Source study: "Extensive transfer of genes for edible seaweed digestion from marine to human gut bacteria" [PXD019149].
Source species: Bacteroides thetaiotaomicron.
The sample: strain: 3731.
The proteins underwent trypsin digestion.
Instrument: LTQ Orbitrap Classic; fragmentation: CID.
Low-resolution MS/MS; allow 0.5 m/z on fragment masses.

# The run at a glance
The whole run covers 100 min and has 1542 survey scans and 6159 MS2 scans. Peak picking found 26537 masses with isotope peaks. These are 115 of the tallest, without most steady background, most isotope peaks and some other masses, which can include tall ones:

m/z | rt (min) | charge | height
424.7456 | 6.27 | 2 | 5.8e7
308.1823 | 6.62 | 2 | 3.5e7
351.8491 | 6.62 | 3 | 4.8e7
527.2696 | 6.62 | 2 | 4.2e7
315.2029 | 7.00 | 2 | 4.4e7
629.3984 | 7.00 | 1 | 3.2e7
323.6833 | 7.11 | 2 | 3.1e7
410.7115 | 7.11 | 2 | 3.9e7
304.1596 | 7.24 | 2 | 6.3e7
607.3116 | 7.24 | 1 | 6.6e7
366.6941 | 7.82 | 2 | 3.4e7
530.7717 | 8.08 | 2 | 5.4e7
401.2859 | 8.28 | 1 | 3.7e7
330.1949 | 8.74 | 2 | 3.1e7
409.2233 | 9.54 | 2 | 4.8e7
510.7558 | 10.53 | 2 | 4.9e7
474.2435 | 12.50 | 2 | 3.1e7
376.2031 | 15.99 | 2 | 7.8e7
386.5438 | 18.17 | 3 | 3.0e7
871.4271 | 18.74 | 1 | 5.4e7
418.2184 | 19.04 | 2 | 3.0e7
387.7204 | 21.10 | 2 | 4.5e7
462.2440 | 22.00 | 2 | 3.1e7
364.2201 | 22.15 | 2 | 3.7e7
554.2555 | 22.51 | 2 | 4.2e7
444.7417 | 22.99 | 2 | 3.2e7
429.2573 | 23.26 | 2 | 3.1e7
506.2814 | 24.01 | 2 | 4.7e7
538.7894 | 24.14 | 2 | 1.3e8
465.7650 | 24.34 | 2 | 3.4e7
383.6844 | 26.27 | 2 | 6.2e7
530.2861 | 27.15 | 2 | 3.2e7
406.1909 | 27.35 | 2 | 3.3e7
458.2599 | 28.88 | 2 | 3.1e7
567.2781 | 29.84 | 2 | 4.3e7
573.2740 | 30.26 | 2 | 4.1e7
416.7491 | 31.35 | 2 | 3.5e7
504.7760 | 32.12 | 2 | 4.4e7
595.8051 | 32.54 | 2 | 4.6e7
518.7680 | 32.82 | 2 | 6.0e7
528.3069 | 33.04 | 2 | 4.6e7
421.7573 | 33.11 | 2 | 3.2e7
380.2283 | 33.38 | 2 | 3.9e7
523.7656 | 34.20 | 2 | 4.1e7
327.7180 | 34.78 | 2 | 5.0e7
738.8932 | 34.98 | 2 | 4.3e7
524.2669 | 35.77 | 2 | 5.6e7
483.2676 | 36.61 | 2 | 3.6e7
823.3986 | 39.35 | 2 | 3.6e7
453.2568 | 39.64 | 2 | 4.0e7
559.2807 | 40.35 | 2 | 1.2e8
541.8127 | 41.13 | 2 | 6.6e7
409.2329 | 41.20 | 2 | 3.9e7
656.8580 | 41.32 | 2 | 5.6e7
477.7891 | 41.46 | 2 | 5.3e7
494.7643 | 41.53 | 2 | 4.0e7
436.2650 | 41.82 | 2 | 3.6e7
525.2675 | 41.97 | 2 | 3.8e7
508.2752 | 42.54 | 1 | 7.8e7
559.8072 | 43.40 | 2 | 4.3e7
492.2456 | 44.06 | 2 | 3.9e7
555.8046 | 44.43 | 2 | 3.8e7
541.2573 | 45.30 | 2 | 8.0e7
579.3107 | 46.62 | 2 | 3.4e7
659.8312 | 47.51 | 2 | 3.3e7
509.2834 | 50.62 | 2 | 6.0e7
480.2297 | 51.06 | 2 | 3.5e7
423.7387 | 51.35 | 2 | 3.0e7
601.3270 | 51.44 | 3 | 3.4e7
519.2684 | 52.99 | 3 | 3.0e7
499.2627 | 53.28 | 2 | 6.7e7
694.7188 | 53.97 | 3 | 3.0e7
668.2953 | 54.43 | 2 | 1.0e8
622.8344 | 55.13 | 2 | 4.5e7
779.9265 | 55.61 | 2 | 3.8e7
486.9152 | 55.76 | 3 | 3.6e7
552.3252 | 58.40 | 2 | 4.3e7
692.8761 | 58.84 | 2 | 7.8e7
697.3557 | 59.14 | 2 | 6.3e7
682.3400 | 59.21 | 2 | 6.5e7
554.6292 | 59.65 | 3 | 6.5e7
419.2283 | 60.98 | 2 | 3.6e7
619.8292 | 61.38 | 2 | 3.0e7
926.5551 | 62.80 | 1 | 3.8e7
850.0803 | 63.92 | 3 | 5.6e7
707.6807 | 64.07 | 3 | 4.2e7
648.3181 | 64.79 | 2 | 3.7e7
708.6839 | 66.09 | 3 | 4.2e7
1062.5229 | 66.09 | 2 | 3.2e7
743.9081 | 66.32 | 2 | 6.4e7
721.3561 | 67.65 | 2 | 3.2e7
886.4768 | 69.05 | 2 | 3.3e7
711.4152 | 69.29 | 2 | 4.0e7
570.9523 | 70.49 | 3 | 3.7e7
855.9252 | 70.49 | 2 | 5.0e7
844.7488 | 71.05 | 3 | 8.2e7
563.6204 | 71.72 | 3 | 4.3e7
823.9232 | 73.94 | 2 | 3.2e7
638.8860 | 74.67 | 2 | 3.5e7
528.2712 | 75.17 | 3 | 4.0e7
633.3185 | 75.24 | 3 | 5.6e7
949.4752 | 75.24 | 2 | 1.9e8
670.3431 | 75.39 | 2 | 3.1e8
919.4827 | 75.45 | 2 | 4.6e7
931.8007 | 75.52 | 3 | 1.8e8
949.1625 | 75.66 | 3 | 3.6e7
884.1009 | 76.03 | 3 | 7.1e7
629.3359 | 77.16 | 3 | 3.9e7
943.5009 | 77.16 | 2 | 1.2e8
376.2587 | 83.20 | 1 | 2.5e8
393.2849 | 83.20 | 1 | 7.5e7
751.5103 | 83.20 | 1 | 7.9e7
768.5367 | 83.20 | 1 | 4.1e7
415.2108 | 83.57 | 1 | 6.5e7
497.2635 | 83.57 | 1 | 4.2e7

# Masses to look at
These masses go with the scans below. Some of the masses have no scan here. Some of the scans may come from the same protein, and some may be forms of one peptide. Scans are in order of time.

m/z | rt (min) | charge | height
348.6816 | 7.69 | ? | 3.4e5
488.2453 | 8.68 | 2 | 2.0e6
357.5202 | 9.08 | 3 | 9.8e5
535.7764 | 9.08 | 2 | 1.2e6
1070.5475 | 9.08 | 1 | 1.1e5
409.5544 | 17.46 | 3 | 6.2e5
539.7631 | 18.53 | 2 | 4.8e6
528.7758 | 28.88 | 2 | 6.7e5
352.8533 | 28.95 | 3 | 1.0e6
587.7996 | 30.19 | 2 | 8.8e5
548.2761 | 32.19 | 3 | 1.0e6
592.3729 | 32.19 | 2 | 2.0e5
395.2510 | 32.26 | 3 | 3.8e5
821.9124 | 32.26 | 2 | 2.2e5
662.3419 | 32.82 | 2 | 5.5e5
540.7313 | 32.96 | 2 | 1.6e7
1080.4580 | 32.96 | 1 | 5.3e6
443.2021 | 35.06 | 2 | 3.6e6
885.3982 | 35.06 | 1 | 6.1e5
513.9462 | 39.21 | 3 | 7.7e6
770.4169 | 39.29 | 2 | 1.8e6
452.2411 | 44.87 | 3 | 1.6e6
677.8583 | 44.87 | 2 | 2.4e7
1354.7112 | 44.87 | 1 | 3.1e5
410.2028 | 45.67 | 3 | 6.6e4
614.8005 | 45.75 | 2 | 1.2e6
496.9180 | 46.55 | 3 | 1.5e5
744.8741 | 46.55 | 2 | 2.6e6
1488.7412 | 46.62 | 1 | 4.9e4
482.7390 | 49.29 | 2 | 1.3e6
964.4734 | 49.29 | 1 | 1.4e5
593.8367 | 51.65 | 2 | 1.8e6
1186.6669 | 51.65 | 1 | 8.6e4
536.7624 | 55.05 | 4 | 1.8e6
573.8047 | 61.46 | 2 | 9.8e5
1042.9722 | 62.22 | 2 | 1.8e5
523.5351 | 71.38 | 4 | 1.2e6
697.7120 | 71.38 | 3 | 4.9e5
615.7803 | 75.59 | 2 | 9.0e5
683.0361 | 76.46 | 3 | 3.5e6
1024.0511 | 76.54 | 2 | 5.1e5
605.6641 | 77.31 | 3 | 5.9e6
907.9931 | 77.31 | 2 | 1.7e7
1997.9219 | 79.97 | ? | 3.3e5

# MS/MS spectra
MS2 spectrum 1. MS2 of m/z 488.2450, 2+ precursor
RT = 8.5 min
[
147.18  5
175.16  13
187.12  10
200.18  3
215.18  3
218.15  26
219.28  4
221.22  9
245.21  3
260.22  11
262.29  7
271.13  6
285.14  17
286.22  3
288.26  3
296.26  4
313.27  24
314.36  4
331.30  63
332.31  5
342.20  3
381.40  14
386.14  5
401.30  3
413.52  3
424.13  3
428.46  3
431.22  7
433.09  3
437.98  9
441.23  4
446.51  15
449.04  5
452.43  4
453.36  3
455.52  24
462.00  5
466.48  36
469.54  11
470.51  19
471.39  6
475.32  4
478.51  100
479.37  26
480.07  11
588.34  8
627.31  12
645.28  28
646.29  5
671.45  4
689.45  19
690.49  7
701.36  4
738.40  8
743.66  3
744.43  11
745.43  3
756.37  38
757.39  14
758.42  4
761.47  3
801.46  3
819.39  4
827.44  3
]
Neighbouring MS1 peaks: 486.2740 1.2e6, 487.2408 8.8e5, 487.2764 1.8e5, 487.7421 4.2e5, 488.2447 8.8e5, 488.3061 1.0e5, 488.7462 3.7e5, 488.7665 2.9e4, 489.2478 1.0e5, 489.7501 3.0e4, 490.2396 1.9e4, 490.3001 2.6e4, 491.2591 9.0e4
Rank 1: TLGEEDRR (prob. 0.80)
Fragment ions:
- 175.16: y1
- 331.30: y2
- 446.51: y3
- 761.47: y6
- 381.40: y6²⁺
- 437.98: y7²⁺
- 215.18: b2
- 401.30: b4
- 645.28: b6
- 801.46: b7
- 313.27: y2-H2O
- 744.43: y6-NH3
- 627.31: b6-H2O
- 187.12: a2
- 646.29: b6+i
- 745.43: y6-NH3+i

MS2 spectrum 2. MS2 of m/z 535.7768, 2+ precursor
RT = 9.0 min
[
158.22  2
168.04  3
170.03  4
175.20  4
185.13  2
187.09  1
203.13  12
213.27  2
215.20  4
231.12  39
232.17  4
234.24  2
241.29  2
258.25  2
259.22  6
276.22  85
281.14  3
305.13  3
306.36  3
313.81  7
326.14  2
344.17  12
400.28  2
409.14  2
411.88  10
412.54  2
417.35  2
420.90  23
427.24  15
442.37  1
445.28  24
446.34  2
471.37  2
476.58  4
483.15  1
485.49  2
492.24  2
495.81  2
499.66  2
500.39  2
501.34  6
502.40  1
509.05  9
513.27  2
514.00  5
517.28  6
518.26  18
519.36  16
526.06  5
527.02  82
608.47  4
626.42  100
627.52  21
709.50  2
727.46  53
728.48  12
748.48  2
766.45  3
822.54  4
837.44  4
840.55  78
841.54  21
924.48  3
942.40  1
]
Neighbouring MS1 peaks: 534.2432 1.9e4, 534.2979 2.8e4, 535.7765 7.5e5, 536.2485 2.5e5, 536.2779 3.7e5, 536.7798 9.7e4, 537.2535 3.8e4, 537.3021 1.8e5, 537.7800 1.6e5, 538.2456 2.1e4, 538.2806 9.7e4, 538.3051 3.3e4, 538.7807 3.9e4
Rank 1: TELTPSHASK (prob. 0.99)
Fragment ions:
- 234.24: y2
- 626.42: y6
- 313.81: y6²⁺
- 727.46: y7
- 840.55: y8
- 420.90: y8²⁺
- 485.49: y9²⁺
- 231.12: b2
- 344.17: b3
- 445.28: b4
- 766.45: b7
- 837.44: b8
- 924.48: b9
- 608.47: y6-H2O
- 709.50: y7-H2O
- 822.54: y8-H2O
- 411.88: y8-H2O²⁺
- 326.14: b3-H2O
- 427.24: b4-H2O
- 203.13: a2
- 417.35: a4
- 527.02: precursor-H2O²⁺
- 446.34: b4+i
- 627.52: y6+i
- 728.48: y7+i
- 841.54: y8+i

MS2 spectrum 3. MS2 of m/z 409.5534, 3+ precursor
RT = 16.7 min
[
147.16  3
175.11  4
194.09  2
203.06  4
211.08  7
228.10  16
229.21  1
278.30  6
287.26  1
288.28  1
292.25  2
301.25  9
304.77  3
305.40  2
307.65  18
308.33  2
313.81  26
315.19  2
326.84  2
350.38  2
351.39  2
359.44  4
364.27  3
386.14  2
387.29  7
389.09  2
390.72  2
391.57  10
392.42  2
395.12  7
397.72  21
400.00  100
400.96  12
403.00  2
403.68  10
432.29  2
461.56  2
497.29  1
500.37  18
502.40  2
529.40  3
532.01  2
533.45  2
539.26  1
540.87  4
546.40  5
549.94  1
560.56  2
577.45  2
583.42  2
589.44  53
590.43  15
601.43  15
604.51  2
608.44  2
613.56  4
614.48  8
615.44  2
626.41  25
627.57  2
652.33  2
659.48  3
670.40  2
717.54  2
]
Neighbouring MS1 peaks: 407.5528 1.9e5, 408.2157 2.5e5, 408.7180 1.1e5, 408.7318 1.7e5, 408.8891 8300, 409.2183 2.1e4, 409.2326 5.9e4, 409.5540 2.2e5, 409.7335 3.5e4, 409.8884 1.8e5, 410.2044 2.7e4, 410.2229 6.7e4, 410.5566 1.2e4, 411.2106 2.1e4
Relative to scan 2, the neutral mass is about 156.10 Da heavier. Shared peaks include that scan's y6 and y6²⁺. Moved by the same mass: that scan's b2 to 387.29 (b3 here), b3 to 500.37 (b4 here), b4 to 601.43 (b5 here).
Rank 1: RTELTPSHASK (prob. 0.99)
Fragment ions:
- 147.16: y1
- 529.40: y5
- 626.41: y6
- 313.81: y6²⁺
- 364.27: y7²⁺
- 387.29: b3
- 500.37: b4
- 601.43: b5
- 301.25: b5²⁺
- 540.87: b10²⁺
- 583.42: b5-H2O
- 403.68: precursor-H2O³⁺
- 627.57: y6+i

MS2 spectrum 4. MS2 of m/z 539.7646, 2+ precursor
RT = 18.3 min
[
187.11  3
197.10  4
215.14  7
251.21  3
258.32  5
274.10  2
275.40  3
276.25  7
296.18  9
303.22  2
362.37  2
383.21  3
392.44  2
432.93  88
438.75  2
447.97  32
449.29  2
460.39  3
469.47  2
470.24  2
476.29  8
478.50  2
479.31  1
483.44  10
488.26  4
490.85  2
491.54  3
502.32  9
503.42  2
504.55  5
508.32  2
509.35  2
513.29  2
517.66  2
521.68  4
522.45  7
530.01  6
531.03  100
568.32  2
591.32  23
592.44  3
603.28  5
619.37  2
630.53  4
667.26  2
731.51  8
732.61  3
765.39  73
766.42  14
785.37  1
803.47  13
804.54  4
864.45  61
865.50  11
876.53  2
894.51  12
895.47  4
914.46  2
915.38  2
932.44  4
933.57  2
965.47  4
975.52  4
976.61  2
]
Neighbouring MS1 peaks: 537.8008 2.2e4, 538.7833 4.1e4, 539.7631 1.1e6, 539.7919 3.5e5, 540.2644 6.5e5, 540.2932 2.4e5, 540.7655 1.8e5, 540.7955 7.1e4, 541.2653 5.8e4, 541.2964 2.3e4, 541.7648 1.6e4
Rank 1: none found

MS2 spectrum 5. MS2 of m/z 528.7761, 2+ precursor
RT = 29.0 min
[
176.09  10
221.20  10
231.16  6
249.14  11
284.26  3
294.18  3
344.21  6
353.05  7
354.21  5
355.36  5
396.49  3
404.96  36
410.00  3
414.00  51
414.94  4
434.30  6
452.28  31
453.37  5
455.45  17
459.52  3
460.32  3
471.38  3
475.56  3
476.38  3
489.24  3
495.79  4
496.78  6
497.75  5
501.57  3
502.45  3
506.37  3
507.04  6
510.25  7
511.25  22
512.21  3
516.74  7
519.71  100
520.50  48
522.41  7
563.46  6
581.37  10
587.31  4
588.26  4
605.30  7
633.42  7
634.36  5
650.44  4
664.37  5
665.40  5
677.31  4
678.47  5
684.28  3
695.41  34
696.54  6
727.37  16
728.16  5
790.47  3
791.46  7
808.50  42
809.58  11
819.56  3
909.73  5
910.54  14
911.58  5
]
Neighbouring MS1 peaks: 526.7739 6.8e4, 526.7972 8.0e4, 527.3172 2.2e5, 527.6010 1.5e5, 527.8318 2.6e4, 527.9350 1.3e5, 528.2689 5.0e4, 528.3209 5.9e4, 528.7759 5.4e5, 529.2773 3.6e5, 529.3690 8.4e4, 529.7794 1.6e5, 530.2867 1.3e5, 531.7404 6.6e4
Rank 1: FTLNEPAHK (prob. 0.99)
Fragment ions:
- 284.26: y2
- 355.36: y3
- 452.28: y4
- 581.37: y5
- 695.41: y6
- 808.50: y7
- 404.96: y7²⁺
- 455.45: y8²⁺
- 249.14: b2
- 605.30: b5
- 910.54: b8
- 434.30: y4-H2O
- 677.31: y6-H2O
- 678.47: y6-NH3
- 790.47: y7-H2O
- 791.46: y7-NH3
- 231.16: b2-H2O
- 344.21: b3-H2O
- 587.31: b5-H2O
- 221.20: a2
- 519.71: precursor-H2O²⁺
- 453.37: y4+i
- 696.54: y6+i
- 809.58: y7+i
- 911.58: b8+i

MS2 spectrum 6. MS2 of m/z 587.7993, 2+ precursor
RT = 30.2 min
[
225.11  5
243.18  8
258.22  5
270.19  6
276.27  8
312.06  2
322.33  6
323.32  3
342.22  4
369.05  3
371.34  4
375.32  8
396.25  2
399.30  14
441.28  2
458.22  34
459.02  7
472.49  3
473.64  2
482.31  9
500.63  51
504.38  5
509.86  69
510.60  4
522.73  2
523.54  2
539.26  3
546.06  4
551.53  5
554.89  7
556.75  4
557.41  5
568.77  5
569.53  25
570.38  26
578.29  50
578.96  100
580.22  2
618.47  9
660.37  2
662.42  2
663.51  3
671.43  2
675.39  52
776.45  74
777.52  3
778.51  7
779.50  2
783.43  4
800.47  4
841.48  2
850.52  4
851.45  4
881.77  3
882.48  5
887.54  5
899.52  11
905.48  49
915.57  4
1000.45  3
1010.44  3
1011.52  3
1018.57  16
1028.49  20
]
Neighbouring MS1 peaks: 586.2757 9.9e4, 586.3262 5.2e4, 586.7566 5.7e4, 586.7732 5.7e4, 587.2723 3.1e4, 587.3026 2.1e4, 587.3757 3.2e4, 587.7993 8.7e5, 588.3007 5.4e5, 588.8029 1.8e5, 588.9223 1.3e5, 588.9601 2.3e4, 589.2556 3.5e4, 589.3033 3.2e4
Rank 1: GVLETGNEVEK (prob. 0.99)
Fragment ions:
- 276.27: y2
- 375.32: y3
- 504.38: y4
- 618.47: y5
- 675.39: y6
- 776.45: y7
- 905.48: y8
- 1018.57: y9
- 509.86: y9²⁺
- 270.19: b3
- 399.30: b4
- 557.41: b6
- 671.43: b7
- 800.47: b8
- 899.52: b9
- 1028.49: b10
- 258.22: y2-H2O
- 887.54: y8-H2O
- 482.31: b5-H2O
- 539.26: b6-H2O
- 783.43: b8-NH3
- 882.48: b9-NH3
- 371.34: a4
- 578.96: precursor-H2O²⁺
- 777.52: y7+i

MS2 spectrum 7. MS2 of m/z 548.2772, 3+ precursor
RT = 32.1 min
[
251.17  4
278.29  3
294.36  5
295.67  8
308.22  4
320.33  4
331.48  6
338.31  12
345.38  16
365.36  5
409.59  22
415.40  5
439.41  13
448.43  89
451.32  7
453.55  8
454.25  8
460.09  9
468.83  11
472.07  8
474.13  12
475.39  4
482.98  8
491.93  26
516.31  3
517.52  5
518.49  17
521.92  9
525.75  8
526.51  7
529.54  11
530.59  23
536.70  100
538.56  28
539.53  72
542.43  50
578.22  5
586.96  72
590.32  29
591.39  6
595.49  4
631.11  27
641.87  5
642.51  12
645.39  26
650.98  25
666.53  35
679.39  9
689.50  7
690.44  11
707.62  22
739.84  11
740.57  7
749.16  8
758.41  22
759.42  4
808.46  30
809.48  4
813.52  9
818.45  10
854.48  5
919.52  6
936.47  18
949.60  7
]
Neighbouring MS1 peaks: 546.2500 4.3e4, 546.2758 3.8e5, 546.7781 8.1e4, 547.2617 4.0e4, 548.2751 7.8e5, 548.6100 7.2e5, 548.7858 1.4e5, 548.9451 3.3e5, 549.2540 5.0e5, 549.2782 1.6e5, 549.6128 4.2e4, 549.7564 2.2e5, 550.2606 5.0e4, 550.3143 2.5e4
Rank 1: QTIQHVQEENAAFK (prob. 0.99)
Fragment ions:
- 294.36: y2
- 365.36: y3
- 679.39: y6
- 808.46: y7
- 936.47: y8
- 468.83: y8²⁺
- 518.49: y9²⁺
- 586.96: y10²⁺
- 650.98: y11²⁺
- 472.07: y12³⁺
- 482.98: b8²⁺
- 919.52: y8-NH3
- 454.25: b4-NH3
- 590.32: b5-H2O
- 689.50: b6-H2O
- 690.44: b6-NH3
- 538.56: b9-H2O²⁺
- 666.53: b12-H2O²⁺
- 707.62: y12²⁺ or b6
- 749.16: b13²⁺ or y13-H2O²⁺
- 542.43: precursor-H2O³⁺
- 809.48: y7+i

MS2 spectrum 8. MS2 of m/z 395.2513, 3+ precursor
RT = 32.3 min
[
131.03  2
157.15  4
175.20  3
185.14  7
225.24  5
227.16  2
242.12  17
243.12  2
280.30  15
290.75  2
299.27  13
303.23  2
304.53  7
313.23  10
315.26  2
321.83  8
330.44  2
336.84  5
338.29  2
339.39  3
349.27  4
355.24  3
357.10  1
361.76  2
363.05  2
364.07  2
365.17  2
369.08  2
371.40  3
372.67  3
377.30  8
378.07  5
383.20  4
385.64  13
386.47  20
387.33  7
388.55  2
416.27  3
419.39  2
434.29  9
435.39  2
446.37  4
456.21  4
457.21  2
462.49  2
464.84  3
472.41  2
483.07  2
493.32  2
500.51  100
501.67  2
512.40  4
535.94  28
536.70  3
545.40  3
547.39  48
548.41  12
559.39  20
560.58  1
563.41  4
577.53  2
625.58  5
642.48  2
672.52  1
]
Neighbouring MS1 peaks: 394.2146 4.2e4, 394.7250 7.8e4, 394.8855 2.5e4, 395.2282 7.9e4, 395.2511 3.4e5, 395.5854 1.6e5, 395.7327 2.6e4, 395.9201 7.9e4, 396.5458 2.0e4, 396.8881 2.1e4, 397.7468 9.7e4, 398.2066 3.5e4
Rank 1: LAAQKLPITTK (prob. 0.99)
Fragment ions:
- 349.27: y3
- 559.39: y5
- 280.30: y5²⁺
- 336.84: y6²⁺
- 464.84: y8²⁺
- 500.51: y9²⁺
- 535.94: y10²⁺
- 185.14: b2
- 512.40: b5
- 625.58: b6
- 313.23: b6²⁺
- 361.76: b7²⁺
- 157.15: a2
- 560.58: y5+i

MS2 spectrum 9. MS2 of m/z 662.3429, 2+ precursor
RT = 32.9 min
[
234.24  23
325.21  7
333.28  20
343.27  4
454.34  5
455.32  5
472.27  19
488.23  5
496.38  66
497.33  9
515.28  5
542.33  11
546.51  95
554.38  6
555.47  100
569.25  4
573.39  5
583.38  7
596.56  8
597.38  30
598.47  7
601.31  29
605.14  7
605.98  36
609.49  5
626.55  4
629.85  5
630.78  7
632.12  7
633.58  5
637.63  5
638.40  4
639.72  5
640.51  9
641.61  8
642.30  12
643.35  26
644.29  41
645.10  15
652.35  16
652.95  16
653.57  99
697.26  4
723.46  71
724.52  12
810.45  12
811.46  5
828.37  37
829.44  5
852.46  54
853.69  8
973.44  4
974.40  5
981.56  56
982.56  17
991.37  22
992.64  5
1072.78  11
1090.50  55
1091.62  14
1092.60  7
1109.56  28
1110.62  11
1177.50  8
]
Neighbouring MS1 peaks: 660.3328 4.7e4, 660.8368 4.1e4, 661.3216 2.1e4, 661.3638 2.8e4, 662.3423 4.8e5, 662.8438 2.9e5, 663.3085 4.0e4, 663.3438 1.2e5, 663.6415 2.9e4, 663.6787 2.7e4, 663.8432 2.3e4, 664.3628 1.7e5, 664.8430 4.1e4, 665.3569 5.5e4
Rank 1: ITQEEGGIYVSK (prob. 0.99)
Fragment ions:
- 234.24: y2
- 333.28: y3
- 496.38: y4
- 609.49: y5
- 723.46: y7
- 852.46: y8
- 981.56: y9
- 1109.56: y10
- 555.47: y10²⁺
- 605.98: y11²⁺
- 343.27: b3
- 472.27: b4
- 601.31: b5
- 828.37: b8
- 991.37: b9
- 1090.50: b10
- 1177.50: b11
- 325.21: b3-H2O
- 454.34: b4-H2O
- 455.32: b4-NH3
- 583.38: b5-H2O
- 697.26: b7-H2O
- 810.45: b8-H2O
- 973.44: b9-H2O
- 974.40: b9-NH3
- 573.39: a5
- 653.57: precursor-H2O²⁺
- 497.33: y4+i
- 724.52: y7+i
- 829.44: b8+i
- 982.56: y9+i
- 1091.62: b10+i
- 1110.62: y10+i

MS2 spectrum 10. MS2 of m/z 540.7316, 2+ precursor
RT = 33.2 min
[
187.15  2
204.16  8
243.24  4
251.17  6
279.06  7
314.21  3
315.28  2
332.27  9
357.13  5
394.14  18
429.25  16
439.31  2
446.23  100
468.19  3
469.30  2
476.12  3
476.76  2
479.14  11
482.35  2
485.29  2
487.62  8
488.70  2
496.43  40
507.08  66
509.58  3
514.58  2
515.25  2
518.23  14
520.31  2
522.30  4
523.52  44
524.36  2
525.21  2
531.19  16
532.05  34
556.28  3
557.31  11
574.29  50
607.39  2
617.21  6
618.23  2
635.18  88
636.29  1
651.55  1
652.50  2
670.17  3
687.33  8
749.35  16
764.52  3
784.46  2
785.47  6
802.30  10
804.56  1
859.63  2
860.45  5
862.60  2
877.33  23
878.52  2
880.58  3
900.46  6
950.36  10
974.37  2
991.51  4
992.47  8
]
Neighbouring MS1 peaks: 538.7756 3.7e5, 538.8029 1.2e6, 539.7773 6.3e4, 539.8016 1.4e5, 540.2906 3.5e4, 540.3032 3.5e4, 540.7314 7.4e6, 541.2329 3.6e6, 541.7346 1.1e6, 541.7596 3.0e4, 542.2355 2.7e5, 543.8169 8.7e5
Rank 1: DYDIQNQNA (prob. 0.99)
Fragment ions:
- 204.16: y2
- 332.27: y3
- 446.23: y4
- 574.29: y5
- 687.33: y6
- 802.30: y7
- 279.06: b2
- 394.14: b3
- 507.08: b4
- 635.18: b5
- 749.35: b6
- 877.33: b7
- 991.51: b8
- 314.21: y3-H2O
- 429.25: y4-NH3
- 556.28: y5-H2O
- 557.31: y5-NH3
- 617.21: b5-H2O
- 860.45: b7-NH3
- 974.37: b8-NH3
- 251.17: a2
- 479.14: a4
- 532.05: precursor-H2O²⁺
- 636.29: b5+i
- 878.52: b7+i

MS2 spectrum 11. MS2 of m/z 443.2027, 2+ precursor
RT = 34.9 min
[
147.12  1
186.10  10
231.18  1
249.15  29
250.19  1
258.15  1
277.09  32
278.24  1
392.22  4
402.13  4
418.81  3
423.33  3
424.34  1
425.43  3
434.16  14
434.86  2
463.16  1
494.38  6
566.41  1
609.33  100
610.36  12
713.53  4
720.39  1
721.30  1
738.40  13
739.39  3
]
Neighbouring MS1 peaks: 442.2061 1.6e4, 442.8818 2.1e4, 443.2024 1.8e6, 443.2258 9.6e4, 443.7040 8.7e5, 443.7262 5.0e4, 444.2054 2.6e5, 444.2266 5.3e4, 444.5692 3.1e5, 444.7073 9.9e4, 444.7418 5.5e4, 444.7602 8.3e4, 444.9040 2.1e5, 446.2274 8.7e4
Rank 1: FEDAFEK (prob. 0.99)
Fragment ions:
- 423.33: y3
- 494.38: y4
- 609.33: y5
- 738.40: y6
- 277.09: b2
- 392.22: b3
- 610.36: b5
- 739.39: b6
- 720.39: y6-H2O
- 249.15: a2
- 434.16: precursor-H2O²⁺

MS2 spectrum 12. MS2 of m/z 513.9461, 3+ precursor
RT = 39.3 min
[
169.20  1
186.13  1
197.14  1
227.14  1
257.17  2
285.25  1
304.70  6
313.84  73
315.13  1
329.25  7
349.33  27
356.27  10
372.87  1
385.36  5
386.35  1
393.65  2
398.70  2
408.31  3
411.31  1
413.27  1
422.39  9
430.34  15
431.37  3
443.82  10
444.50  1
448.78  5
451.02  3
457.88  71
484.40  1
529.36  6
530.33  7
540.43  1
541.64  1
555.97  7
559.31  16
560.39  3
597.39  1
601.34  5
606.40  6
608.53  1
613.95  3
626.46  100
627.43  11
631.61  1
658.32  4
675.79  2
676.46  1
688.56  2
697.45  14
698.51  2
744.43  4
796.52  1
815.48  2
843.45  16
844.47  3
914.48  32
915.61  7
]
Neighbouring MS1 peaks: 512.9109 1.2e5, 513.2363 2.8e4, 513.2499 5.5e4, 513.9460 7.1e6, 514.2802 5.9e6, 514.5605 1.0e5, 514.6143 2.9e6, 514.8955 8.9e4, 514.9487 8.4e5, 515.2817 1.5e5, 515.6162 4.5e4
Rank 1: GKGAPEGFVAPVTPGR (prob. 0.99)
Fragment ions:
- 329.25: y3
- 430.34: y4
- 529.36: y5
- 626.46: y6
- 313.84: y6²⁺
- 697.45: y7
- 349.33: y7²⁺
- 796.52: y8
- 398.70: y8²⁺
- 613.95: y12²⁺
- 744.43: b8
- 843.45: b9
- 422.39: b9²⁺
- 914.48: b10
- 457.88: b10²⁺
- 555.97: b12²⁺
- 606.40: b13²⁺
- 448.78: b10-H2O²⁺
- 431.37: y4+i
- 627.43: y6+i
- 698.51: y7+i
- 844.47: b9+i
- 915.61: b10+i

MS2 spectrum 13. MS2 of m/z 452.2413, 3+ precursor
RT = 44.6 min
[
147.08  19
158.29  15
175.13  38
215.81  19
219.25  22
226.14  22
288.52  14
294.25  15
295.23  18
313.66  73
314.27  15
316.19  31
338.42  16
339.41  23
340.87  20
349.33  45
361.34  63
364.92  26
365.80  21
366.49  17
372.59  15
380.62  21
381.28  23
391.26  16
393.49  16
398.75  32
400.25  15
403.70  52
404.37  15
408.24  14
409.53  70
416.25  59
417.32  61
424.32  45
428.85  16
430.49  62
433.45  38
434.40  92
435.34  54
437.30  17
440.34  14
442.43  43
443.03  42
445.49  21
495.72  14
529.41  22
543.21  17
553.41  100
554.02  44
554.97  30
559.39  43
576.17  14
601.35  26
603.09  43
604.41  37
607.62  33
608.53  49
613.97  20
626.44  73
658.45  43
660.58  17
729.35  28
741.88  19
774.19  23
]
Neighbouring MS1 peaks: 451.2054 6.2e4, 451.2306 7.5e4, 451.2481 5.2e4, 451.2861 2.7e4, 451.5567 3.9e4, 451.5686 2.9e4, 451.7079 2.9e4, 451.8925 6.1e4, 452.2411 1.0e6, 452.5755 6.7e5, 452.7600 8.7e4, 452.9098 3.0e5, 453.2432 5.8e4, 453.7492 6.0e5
Compared with scan 12, the neutral mass is about 185.11 Da lighter. The peaks in common include that scan's y4, y5, y6, y7²⁺, y8²⁺ and y12²⁺. Moved by the same mass: that scan's b8 to 559.39 (b6 here), b9 to 658.45 (b7 here).
Rank 1: GAPEGFVAPVTPGR (prob. 0.99)
Fragment ions:
- 175.13: y1
- 430.49: y4
- 215.81: y4²⁺
- 529.41: y5
- 626.44: y6
- 349.33: y7²⁺
- 398.75: y8²⁺
- 613.97: y12²⁺
- 226.14: b3
- 559.39: b6
- 658.45: b7
- 553.41: b12-H2O²⁺

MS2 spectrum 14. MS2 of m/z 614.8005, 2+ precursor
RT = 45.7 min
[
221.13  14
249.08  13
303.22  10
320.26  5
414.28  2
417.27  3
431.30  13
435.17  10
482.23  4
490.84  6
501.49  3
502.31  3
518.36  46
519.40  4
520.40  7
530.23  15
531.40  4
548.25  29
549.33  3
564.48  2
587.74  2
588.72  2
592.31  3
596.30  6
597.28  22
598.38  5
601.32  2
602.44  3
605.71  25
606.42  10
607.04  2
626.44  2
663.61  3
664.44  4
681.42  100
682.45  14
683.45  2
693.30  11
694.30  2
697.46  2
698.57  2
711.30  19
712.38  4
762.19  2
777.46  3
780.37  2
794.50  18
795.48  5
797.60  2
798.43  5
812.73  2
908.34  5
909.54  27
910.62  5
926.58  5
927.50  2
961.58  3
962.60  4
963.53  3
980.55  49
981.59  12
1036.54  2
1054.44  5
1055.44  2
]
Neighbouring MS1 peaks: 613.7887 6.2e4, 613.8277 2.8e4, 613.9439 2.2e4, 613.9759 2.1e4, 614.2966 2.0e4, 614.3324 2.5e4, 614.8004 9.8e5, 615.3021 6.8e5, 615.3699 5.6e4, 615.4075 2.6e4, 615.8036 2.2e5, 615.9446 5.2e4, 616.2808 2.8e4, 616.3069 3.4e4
Rank 1: TFADIYSQQR (prob. 0.99)
Fragment ions:
- 303.22: y2
- 431.30: y3
- 518.36: y4
- 681.42: y5
- 794.50: y6
- 909.54: y7
- 980.55: y8
- 490.84: y8²⁺
- 249.08: b2
- 320.26: b3
- 435.17: b4
- 548.25: b5
- 711.30: b6
- 798.43: b7
- 926.58: b8
- 1054.44: b9
- 414.28: y3-NH3
- 664.44: y5-NH3
- 777.46: y6-NH3
- 962.60: y8-H2O
- 417.27: b4-H2O
- 530.23: b5-H2O
- 693.30: b6-H2O
- 780.37: b7-H2O
- 1036.54: b9-H2O
- 221.13: a2
- 605.71: precursor-H2O²⁺
- 519.40: y4+i
- 531.40: b5-H2O+i
- 549.33: b5+i
- 682.45: y5+i
- 694.30: b6-H2O+i
- 712.38: b6+i
- 795.48: y6+i
- 910.62: y7+i
- 927.50: b8+i
- 981.59: y8+i
- 1055.44: b9+i

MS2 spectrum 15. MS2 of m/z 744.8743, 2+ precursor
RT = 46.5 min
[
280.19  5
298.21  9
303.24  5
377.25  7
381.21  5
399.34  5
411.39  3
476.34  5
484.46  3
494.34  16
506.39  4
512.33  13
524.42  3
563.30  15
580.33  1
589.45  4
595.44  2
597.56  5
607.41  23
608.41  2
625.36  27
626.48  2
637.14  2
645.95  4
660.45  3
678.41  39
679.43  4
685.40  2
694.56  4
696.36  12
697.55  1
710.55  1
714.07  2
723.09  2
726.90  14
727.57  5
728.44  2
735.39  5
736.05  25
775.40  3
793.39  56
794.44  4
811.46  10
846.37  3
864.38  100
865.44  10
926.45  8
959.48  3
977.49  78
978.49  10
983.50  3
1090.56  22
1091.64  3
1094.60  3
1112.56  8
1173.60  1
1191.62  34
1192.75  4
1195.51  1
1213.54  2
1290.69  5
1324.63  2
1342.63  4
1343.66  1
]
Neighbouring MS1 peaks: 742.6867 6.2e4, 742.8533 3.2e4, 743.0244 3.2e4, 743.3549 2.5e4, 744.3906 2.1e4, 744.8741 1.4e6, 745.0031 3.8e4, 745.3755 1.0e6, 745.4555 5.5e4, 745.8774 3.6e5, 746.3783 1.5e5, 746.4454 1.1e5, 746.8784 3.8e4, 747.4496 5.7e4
Rank 1: TPVTLLADDGETEK (prob. 0.99)
Fragment ions:
- 377.25: y3
- 506.39: y4
- 563.30: y5
- 678.41: y6
- 793.39: y7
- 864.38: y8
- 977.49: y9
- 1090.56: y10
- 1191.62: y11
- 1290.69: y12
- 645.95: y12²⁺
- 694.56: y13²⁺
- 298.21: b3
- 399.34: b4
- 512.33: b5
- 625.36: b6
- 696.36: b7
- 811.46: b8
- 926.45: b9
- 983.50: b10
- 1112.56: b11
- 1213.54: b12
- 1342.63: b13
- 775.40: y7-H2O
- 846.37: y8-H2O
- 959.48: y9-H2O
- 1173.60: y11-H2O
- 685.40: y13-H2O²⁺
- 280.19: b3-H2O
- 381.21: b4-H2O
- 494.34: b5-H2O
- 607.41: b6-H2O
- 1094.60: b11-H2O
- 1324.63: b13-H2O
- 484.46: a5
- 597.56: a6
- 736.05: precursor-H2O²⁺
- 626.48: b6+i
- 679.43: y6+i
- 697.55: b7+i
- 794.44: y7+i
- 865.44: y8+i
- 978.49: y9+i
- 1091.64: y10+i
- 1192.75: y11+i
- 1343.66: b13+i

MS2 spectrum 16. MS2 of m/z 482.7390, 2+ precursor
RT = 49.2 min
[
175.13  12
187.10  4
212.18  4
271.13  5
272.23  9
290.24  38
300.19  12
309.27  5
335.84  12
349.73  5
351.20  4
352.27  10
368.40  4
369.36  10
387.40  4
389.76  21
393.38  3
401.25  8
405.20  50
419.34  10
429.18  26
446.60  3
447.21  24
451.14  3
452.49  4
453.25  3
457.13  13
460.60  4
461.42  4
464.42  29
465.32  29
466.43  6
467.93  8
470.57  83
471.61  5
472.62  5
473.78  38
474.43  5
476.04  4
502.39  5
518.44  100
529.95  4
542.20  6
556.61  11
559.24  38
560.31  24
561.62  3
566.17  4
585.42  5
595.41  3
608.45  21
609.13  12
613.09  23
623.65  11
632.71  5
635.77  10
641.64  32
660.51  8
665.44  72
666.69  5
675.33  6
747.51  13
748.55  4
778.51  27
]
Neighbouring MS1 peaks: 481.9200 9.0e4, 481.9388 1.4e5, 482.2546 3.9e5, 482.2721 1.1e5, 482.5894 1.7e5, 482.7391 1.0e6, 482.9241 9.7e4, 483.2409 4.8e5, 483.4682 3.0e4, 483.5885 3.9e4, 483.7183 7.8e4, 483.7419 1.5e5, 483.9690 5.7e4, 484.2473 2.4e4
Rank 1: ADLFIDDR (prob. 0.98)
Fragment ions:
- 175.13: y1
- 290.24: y2
- 405.20: y3
- 518.44: y4
- 665.44: y5
- 778.51: y6
- 389.76: y6²⁺
- 187.10: b2
- 300.19: b3
- 447.21: b4
- 675.33: b6
- 429.18: b4-H2O
- 272.23: a3
- 473.78: precursor-H2O²⁺

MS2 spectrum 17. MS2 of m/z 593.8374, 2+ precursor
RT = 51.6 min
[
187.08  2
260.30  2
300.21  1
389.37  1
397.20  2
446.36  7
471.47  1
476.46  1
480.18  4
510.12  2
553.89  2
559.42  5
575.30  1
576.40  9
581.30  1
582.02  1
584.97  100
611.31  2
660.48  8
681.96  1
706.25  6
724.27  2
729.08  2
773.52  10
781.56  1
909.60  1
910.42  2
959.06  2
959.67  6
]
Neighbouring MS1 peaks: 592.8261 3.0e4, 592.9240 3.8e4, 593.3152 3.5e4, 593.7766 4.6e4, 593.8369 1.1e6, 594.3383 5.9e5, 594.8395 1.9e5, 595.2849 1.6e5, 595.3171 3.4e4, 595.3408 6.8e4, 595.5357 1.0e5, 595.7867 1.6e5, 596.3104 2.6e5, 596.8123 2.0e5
Rank 1: QVGELTIGELK (prob. 0.99)
Fragment ions:
- 260.30: y2
- 389.37: y3
- 446.36: y4
- 559.42: y5
- 660.48: y6
- 773.52: y7
- 959.67: y9
- 397.20: b4-NH3
- 611.31: b6-NH3
- 584.97: precursor-H2O²⁺

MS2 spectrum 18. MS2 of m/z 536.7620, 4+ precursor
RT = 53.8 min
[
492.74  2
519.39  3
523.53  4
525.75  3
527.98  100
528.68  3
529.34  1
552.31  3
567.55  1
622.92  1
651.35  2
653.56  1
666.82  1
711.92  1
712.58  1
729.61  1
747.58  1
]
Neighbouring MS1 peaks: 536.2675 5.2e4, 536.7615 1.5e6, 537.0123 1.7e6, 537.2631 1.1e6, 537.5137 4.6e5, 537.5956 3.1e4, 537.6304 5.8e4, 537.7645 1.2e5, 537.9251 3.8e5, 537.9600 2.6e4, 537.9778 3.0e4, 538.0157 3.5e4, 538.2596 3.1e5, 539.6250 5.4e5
Rank 1: unknown

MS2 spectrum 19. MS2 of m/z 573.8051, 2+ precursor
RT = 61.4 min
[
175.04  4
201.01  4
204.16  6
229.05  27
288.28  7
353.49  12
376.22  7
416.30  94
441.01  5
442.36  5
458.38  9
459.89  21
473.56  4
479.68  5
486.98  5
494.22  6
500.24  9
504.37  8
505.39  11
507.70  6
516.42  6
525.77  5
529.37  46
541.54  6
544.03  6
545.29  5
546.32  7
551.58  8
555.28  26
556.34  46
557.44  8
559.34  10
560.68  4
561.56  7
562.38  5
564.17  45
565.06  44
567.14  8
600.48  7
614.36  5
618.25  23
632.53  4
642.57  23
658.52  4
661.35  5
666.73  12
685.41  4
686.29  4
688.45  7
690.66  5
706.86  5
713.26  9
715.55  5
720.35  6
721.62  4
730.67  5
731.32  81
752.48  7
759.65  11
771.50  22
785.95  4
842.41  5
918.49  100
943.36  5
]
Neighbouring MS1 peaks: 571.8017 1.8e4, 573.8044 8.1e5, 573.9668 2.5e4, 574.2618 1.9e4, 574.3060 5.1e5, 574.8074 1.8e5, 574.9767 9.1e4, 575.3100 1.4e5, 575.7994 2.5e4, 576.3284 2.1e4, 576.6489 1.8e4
Rank 1: VEFELLPDGK (prob. 0.99)
Fragment ions:
- 204.16: y2
- 416.30: y4
- 529.37: y5
- 642.57: y6
- 771.50: y7
- 918.49: y8
- 459.89: y8²⁺
- 229.05: b2
- 376.22: b3
- 505.39: b4
- 618.25: b5
- 731.32: b6
- 600.48: b5-H2O
- 713.26: b6-H2O

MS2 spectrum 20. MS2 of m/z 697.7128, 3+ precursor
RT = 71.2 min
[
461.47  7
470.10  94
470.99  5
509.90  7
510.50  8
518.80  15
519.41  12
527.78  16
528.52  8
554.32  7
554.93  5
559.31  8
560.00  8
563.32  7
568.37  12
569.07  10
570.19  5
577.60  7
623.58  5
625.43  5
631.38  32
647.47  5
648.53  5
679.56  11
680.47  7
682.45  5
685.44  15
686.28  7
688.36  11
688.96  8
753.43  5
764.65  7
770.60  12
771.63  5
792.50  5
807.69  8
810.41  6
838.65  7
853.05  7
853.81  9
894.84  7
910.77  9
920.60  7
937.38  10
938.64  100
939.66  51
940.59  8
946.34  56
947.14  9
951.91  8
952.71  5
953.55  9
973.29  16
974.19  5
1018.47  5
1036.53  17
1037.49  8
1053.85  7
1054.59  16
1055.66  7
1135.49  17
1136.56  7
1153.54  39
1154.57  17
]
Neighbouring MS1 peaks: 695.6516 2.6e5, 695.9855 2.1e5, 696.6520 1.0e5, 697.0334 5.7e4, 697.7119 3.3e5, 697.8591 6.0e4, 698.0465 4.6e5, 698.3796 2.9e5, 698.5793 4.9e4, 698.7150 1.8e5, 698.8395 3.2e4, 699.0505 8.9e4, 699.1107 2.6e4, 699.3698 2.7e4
Rank 1: TVADSHNIDTVPAFLLLHK (prob. 0.99)
Fragment ions:
- 510.50: y4
- 623.58: y5
- 770.60: y6
- 938.64: y8
- 470.10: y8²⁺
- 853.05: y15²⁺
- 910.77: y16²⁺
- 946.34: y17²⁺
- 631.38: y17³⁺
- 953.55: b9
- 1054.59: b10
- 527.78: b10²⁺
- 1153.54: b11
- 973.29: b18²⁺
- 1036.53: b10-H2O
- 518.80: b10-H2O²⁺
- 568.37: b11-H2O²⁺
- 771.63: y6+i
- 939.66: y8+i
- 1037.49: b10-H2O+i
- 1055.66: b10+i
- 1154.57: b11+i

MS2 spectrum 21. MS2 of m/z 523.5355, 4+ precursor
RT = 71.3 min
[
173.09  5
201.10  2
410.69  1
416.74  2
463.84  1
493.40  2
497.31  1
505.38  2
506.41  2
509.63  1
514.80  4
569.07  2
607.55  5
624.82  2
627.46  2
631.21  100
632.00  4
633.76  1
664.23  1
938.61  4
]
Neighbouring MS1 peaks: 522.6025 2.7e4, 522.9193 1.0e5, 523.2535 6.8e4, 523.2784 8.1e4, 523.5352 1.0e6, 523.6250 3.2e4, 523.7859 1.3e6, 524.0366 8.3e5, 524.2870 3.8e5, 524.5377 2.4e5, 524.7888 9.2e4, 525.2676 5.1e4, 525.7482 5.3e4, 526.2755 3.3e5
Rank 1: TVADSHNIDTVPAFLLLHK (prob. 0.90)
Fragment ions:
- 938.61: y8
- 607.55: y16³⁺
- 631.21: y17³⁺
- 201.10: b2
- 173.09: a2

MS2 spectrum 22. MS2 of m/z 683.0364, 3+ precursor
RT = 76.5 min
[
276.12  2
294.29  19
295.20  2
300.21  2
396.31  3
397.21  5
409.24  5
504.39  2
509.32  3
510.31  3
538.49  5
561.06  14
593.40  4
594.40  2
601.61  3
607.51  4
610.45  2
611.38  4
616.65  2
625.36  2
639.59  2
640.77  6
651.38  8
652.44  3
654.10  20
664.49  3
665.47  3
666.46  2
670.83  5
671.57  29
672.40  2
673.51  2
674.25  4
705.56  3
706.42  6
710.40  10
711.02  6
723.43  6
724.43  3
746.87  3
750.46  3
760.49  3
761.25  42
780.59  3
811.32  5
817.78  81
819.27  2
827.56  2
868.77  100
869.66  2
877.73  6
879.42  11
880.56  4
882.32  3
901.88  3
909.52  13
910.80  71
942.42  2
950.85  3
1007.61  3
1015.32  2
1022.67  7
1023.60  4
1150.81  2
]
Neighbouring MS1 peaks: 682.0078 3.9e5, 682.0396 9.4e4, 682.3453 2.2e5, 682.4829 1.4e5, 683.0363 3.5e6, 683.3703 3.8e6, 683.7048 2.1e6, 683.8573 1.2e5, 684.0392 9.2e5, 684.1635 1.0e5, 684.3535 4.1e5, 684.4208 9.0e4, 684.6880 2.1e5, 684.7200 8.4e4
Rank 1: QVGELTIGELKEVLEDFK (prob. 0.99)
Fragment ions:
- 294.29: y2
- 409.24: y3
- 538.49: y4
- 651.38: y5
- 750.46: y6
- 879.42: y7
- 1007.61: y8
- 561.06: y9²⁺
- 625.36: y10²⁺
- 654.10: y11²⁺
- 710.40: y12²⁺
- 761.25: y13²⁺
- 817.78: y14²⁺
- 910.80: y16²⁺
- 877.73: b16²⁺
- 396.31: b4-H2O
- 397.21: b4-NH3
- 509.32: b5-H2O
- 510.31: b5-NH3
- 611.38: b6-NH3
- 723.43: b7-H2O
- 909.52: b9-H2O
- 868.77: b16-H2O²⁺
- 652.44: y5+i
- 880.56: y7+i

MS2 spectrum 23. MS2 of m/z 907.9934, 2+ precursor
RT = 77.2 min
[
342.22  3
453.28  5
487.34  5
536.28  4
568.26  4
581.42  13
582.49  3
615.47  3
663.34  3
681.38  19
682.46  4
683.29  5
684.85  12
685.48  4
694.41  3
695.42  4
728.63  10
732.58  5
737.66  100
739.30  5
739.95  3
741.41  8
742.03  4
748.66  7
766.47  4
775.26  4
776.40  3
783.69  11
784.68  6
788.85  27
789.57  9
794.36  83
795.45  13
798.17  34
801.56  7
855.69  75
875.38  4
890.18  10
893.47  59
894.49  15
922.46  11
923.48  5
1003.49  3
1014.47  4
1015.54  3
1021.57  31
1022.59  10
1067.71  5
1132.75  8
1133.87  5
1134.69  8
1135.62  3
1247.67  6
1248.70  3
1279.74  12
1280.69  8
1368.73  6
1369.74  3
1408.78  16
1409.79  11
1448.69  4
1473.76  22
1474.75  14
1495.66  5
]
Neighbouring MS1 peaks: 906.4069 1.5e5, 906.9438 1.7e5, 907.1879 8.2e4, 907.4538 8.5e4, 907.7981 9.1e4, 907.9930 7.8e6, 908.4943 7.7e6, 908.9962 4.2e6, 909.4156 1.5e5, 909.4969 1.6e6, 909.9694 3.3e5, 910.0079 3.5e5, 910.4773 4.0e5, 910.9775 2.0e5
Rank 1: VEIPELLKPLFESVDS (prob. 0.99)
Fragment ions:
- 536.28: y5
- 683.29: y6
- 893.47: y8
- 1021.57: y9
- 1134.69: y10
- 1247.67: y11
- 1473.76: y13
- 737.66: y13²⁺
- 342.22: b3
- 568.26: b5
- 681.38: b6
- 794.36: b7
- 922.46: b8
- 1132.75: b10
- 1279.74: b11
- 1408.78: b12
- 1495.66: b13
- 798.17: b14²⁺
- 855.69: b15²⁺
- 875.38: y8-H2O
- 1003.49: y9-H2O
- 728.63: y13-H2O²⁺
- 663.34: b6-H2O
- 766.47: a7
- 682.46: b6+i
- 795.45: b7+i
- 894.49: y8+i
- 923.48: b8+i
- 1022.59: y9+i
- 1133.87: b10+i
- 1135.62: y10+i
- 1248.70: y11+i
- 1280.69: b11+i
- 1409.79: b12+i
- 1474.75: y13+i

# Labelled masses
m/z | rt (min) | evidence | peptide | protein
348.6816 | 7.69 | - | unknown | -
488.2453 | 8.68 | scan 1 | TLGEEDRR (uncertain) | MarR family transcriptional regulator (A0A7J5JKD1), if the peptide is right
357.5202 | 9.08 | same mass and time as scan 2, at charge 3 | TELTPSHASK | MarR family transcriptional regulator (A0A7J5JKD1)
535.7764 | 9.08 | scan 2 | TELTPSHASK | MarR family transcriptional regulator (A0A7J5JKD1)
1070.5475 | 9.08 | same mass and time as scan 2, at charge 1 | TELTPSHASK | MarR family transcriptional regulator (A0A7J5JKD1)
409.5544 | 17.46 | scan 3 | RTELTPSHASK | MarR family transcriptional regulator (A0A7J5JKD1)
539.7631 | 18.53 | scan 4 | unknown | -
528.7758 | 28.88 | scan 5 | FTLNEPAHK | DUF4348 domain-containing protein (A0A6I7ML56)
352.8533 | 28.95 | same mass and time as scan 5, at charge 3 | FTLNEPAHK | DUF4348 domain-containing protein (A0A6I7ML56)
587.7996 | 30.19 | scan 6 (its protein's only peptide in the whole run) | GVLETGNEVEK | Flavodoxin family protein (A0A943HP04) (rests on one peptide)
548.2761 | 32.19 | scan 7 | QTIQHVQEENAAFK | DUF4348 domain-containing protein (A0A6I7ML56)
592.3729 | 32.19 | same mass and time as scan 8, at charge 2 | LAAQKLPITTK | rplP
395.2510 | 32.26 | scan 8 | LAAQKLPITTK | rplP
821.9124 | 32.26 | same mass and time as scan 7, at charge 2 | QTIQHVQEENAAFK | DUF4348 domain-containing protein (A0A6I7ML56)
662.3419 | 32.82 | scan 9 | ITQEEGGIYVSK | DUF4348 domain-containing protein (A0A6I7ML56)
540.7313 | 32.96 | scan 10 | DYDIQNQNA | rplP
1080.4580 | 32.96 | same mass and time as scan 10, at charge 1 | DYDIQNQNA | rplP
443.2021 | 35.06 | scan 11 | FEDAFEK | MarR family transcriptional regulator (A0A7J5JKD1)
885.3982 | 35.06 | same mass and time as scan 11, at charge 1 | FEDAFEK | MarR family transcriptional regulator (A0A7J5JKD1)
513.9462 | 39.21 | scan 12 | GKGAPEGFVAPVTPGR | rplP
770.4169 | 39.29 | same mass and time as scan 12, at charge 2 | GKGAPEGFVAPVTPGR | rplP
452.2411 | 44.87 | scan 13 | GAPEGFVAPVTPGR | rplP
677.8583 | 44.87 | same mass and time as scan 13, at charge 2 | GAPEGFVAPVTPGR | rplP
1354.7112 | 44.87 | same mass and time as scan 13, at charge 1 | GAPEGFVAPVTPGR | rplP
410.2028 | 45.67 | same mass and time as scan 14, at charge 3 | TFADIYSQQR | Hydrolase (A0A0P0FED6)
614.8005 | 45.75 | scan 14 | TFADIYSQQR | Hydrolase (A0A0P0FED6)
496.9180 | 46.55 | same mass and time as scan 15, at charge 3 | TPVTLLADDGETEK | DUF4348 domain-containing protein (A0A6I7ML56)
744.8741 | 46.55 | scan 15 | TPVTLLADDGETEK | DUF4348 domain-containing protein (A0A6I7ML56)
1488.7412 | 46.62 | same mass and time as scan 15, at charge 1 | TPVTLLADDGETEK | DUF4348 domain-containing protein (A0A6I7ML56)
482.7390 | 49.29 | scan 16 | ADLFIDDR | Hydrolase (A0A0P0FED6)
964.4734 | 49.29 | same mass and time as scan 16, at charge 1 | ADLFIDDR | Hydrolase (A0A0P0FED6)
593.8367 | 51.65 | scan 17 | QVGELTIGELK | Thioredoxin family protein (A0A943HN19)
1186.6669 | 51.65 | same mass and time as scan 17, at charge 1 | QVGELTIGELK | Thioredoxin family protein (A0A943HN19)
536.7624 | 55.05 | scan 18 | unknown | -
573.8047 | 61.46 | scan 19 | VEFELLPDGK | DUF4348 domain-containing protein (A0A6I7ML56)
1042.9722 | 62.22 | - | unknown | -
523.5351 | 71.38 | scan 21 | TVADSHNIDTVPAFLLLHK | Thioredoxin family protein (A0A943HN19)
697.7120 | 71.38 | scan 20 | TVADSHNIDTVPAFLLLHK | Thioredoxin family protein (A0A943HN19)
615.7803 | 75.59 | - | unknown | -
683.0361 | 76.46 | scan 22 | QVGELTIGELKEVLEDFK | Thioredoxin family protein (A0A943HN19)
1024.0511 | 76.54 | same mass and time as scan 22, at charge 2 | QVGELTIGELKEVLEDFK | Thioredoxin family protein (A0A943HN19)
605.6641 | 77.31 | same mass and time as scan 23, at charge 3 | VEIPELLKPLFESVDS | MarR family transcriptional regulator (A0A7J5JKD1)
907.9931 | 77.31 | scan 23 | VEIPELLKPLFESVDS | MarR family transcriptional regulator (A0A7J5JKD1)
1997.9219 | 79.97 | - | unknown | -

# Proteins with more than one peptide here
- Scans 2, 3, 11 and 23: 4 peptides of MarR family transcriptional regulator (GAN75_21710, A0A7J5JKD1). These scans cover residues 17-23, 54-64 and 107-122 of its 122 residues. Scan 1 may belong here too.
- Scans 5, 7, 9, 15 and 19: 5 peptides of DUF4348 domain-containing protein (KHY35_01310, A0A6I7ML56). These scans cover residues 67-80, 102-122, 137-146 and 168-181 of its 185 residues.
- Scans 8, 10, 12 and 13: 4 peptides of Large ribosomal subunit protein uL16 (rplP, Q8A483). These scans cover residues 86-101, 120-130 and 136-144 of its 144 residues.
- Scans 14 and 16: 2 peptides of Hydrolase (BatF92_21790, A0A0P0FED6). These scans cover residues 88-95 and 115-124 of its 139 residues.
- Scans 17, 20, 21 and 22: 3 peptides of Thioredoxin family protein (KHY35_02065, A0A943HN19). These scans cover residues 56-74 and 81-98 of its 98 residues.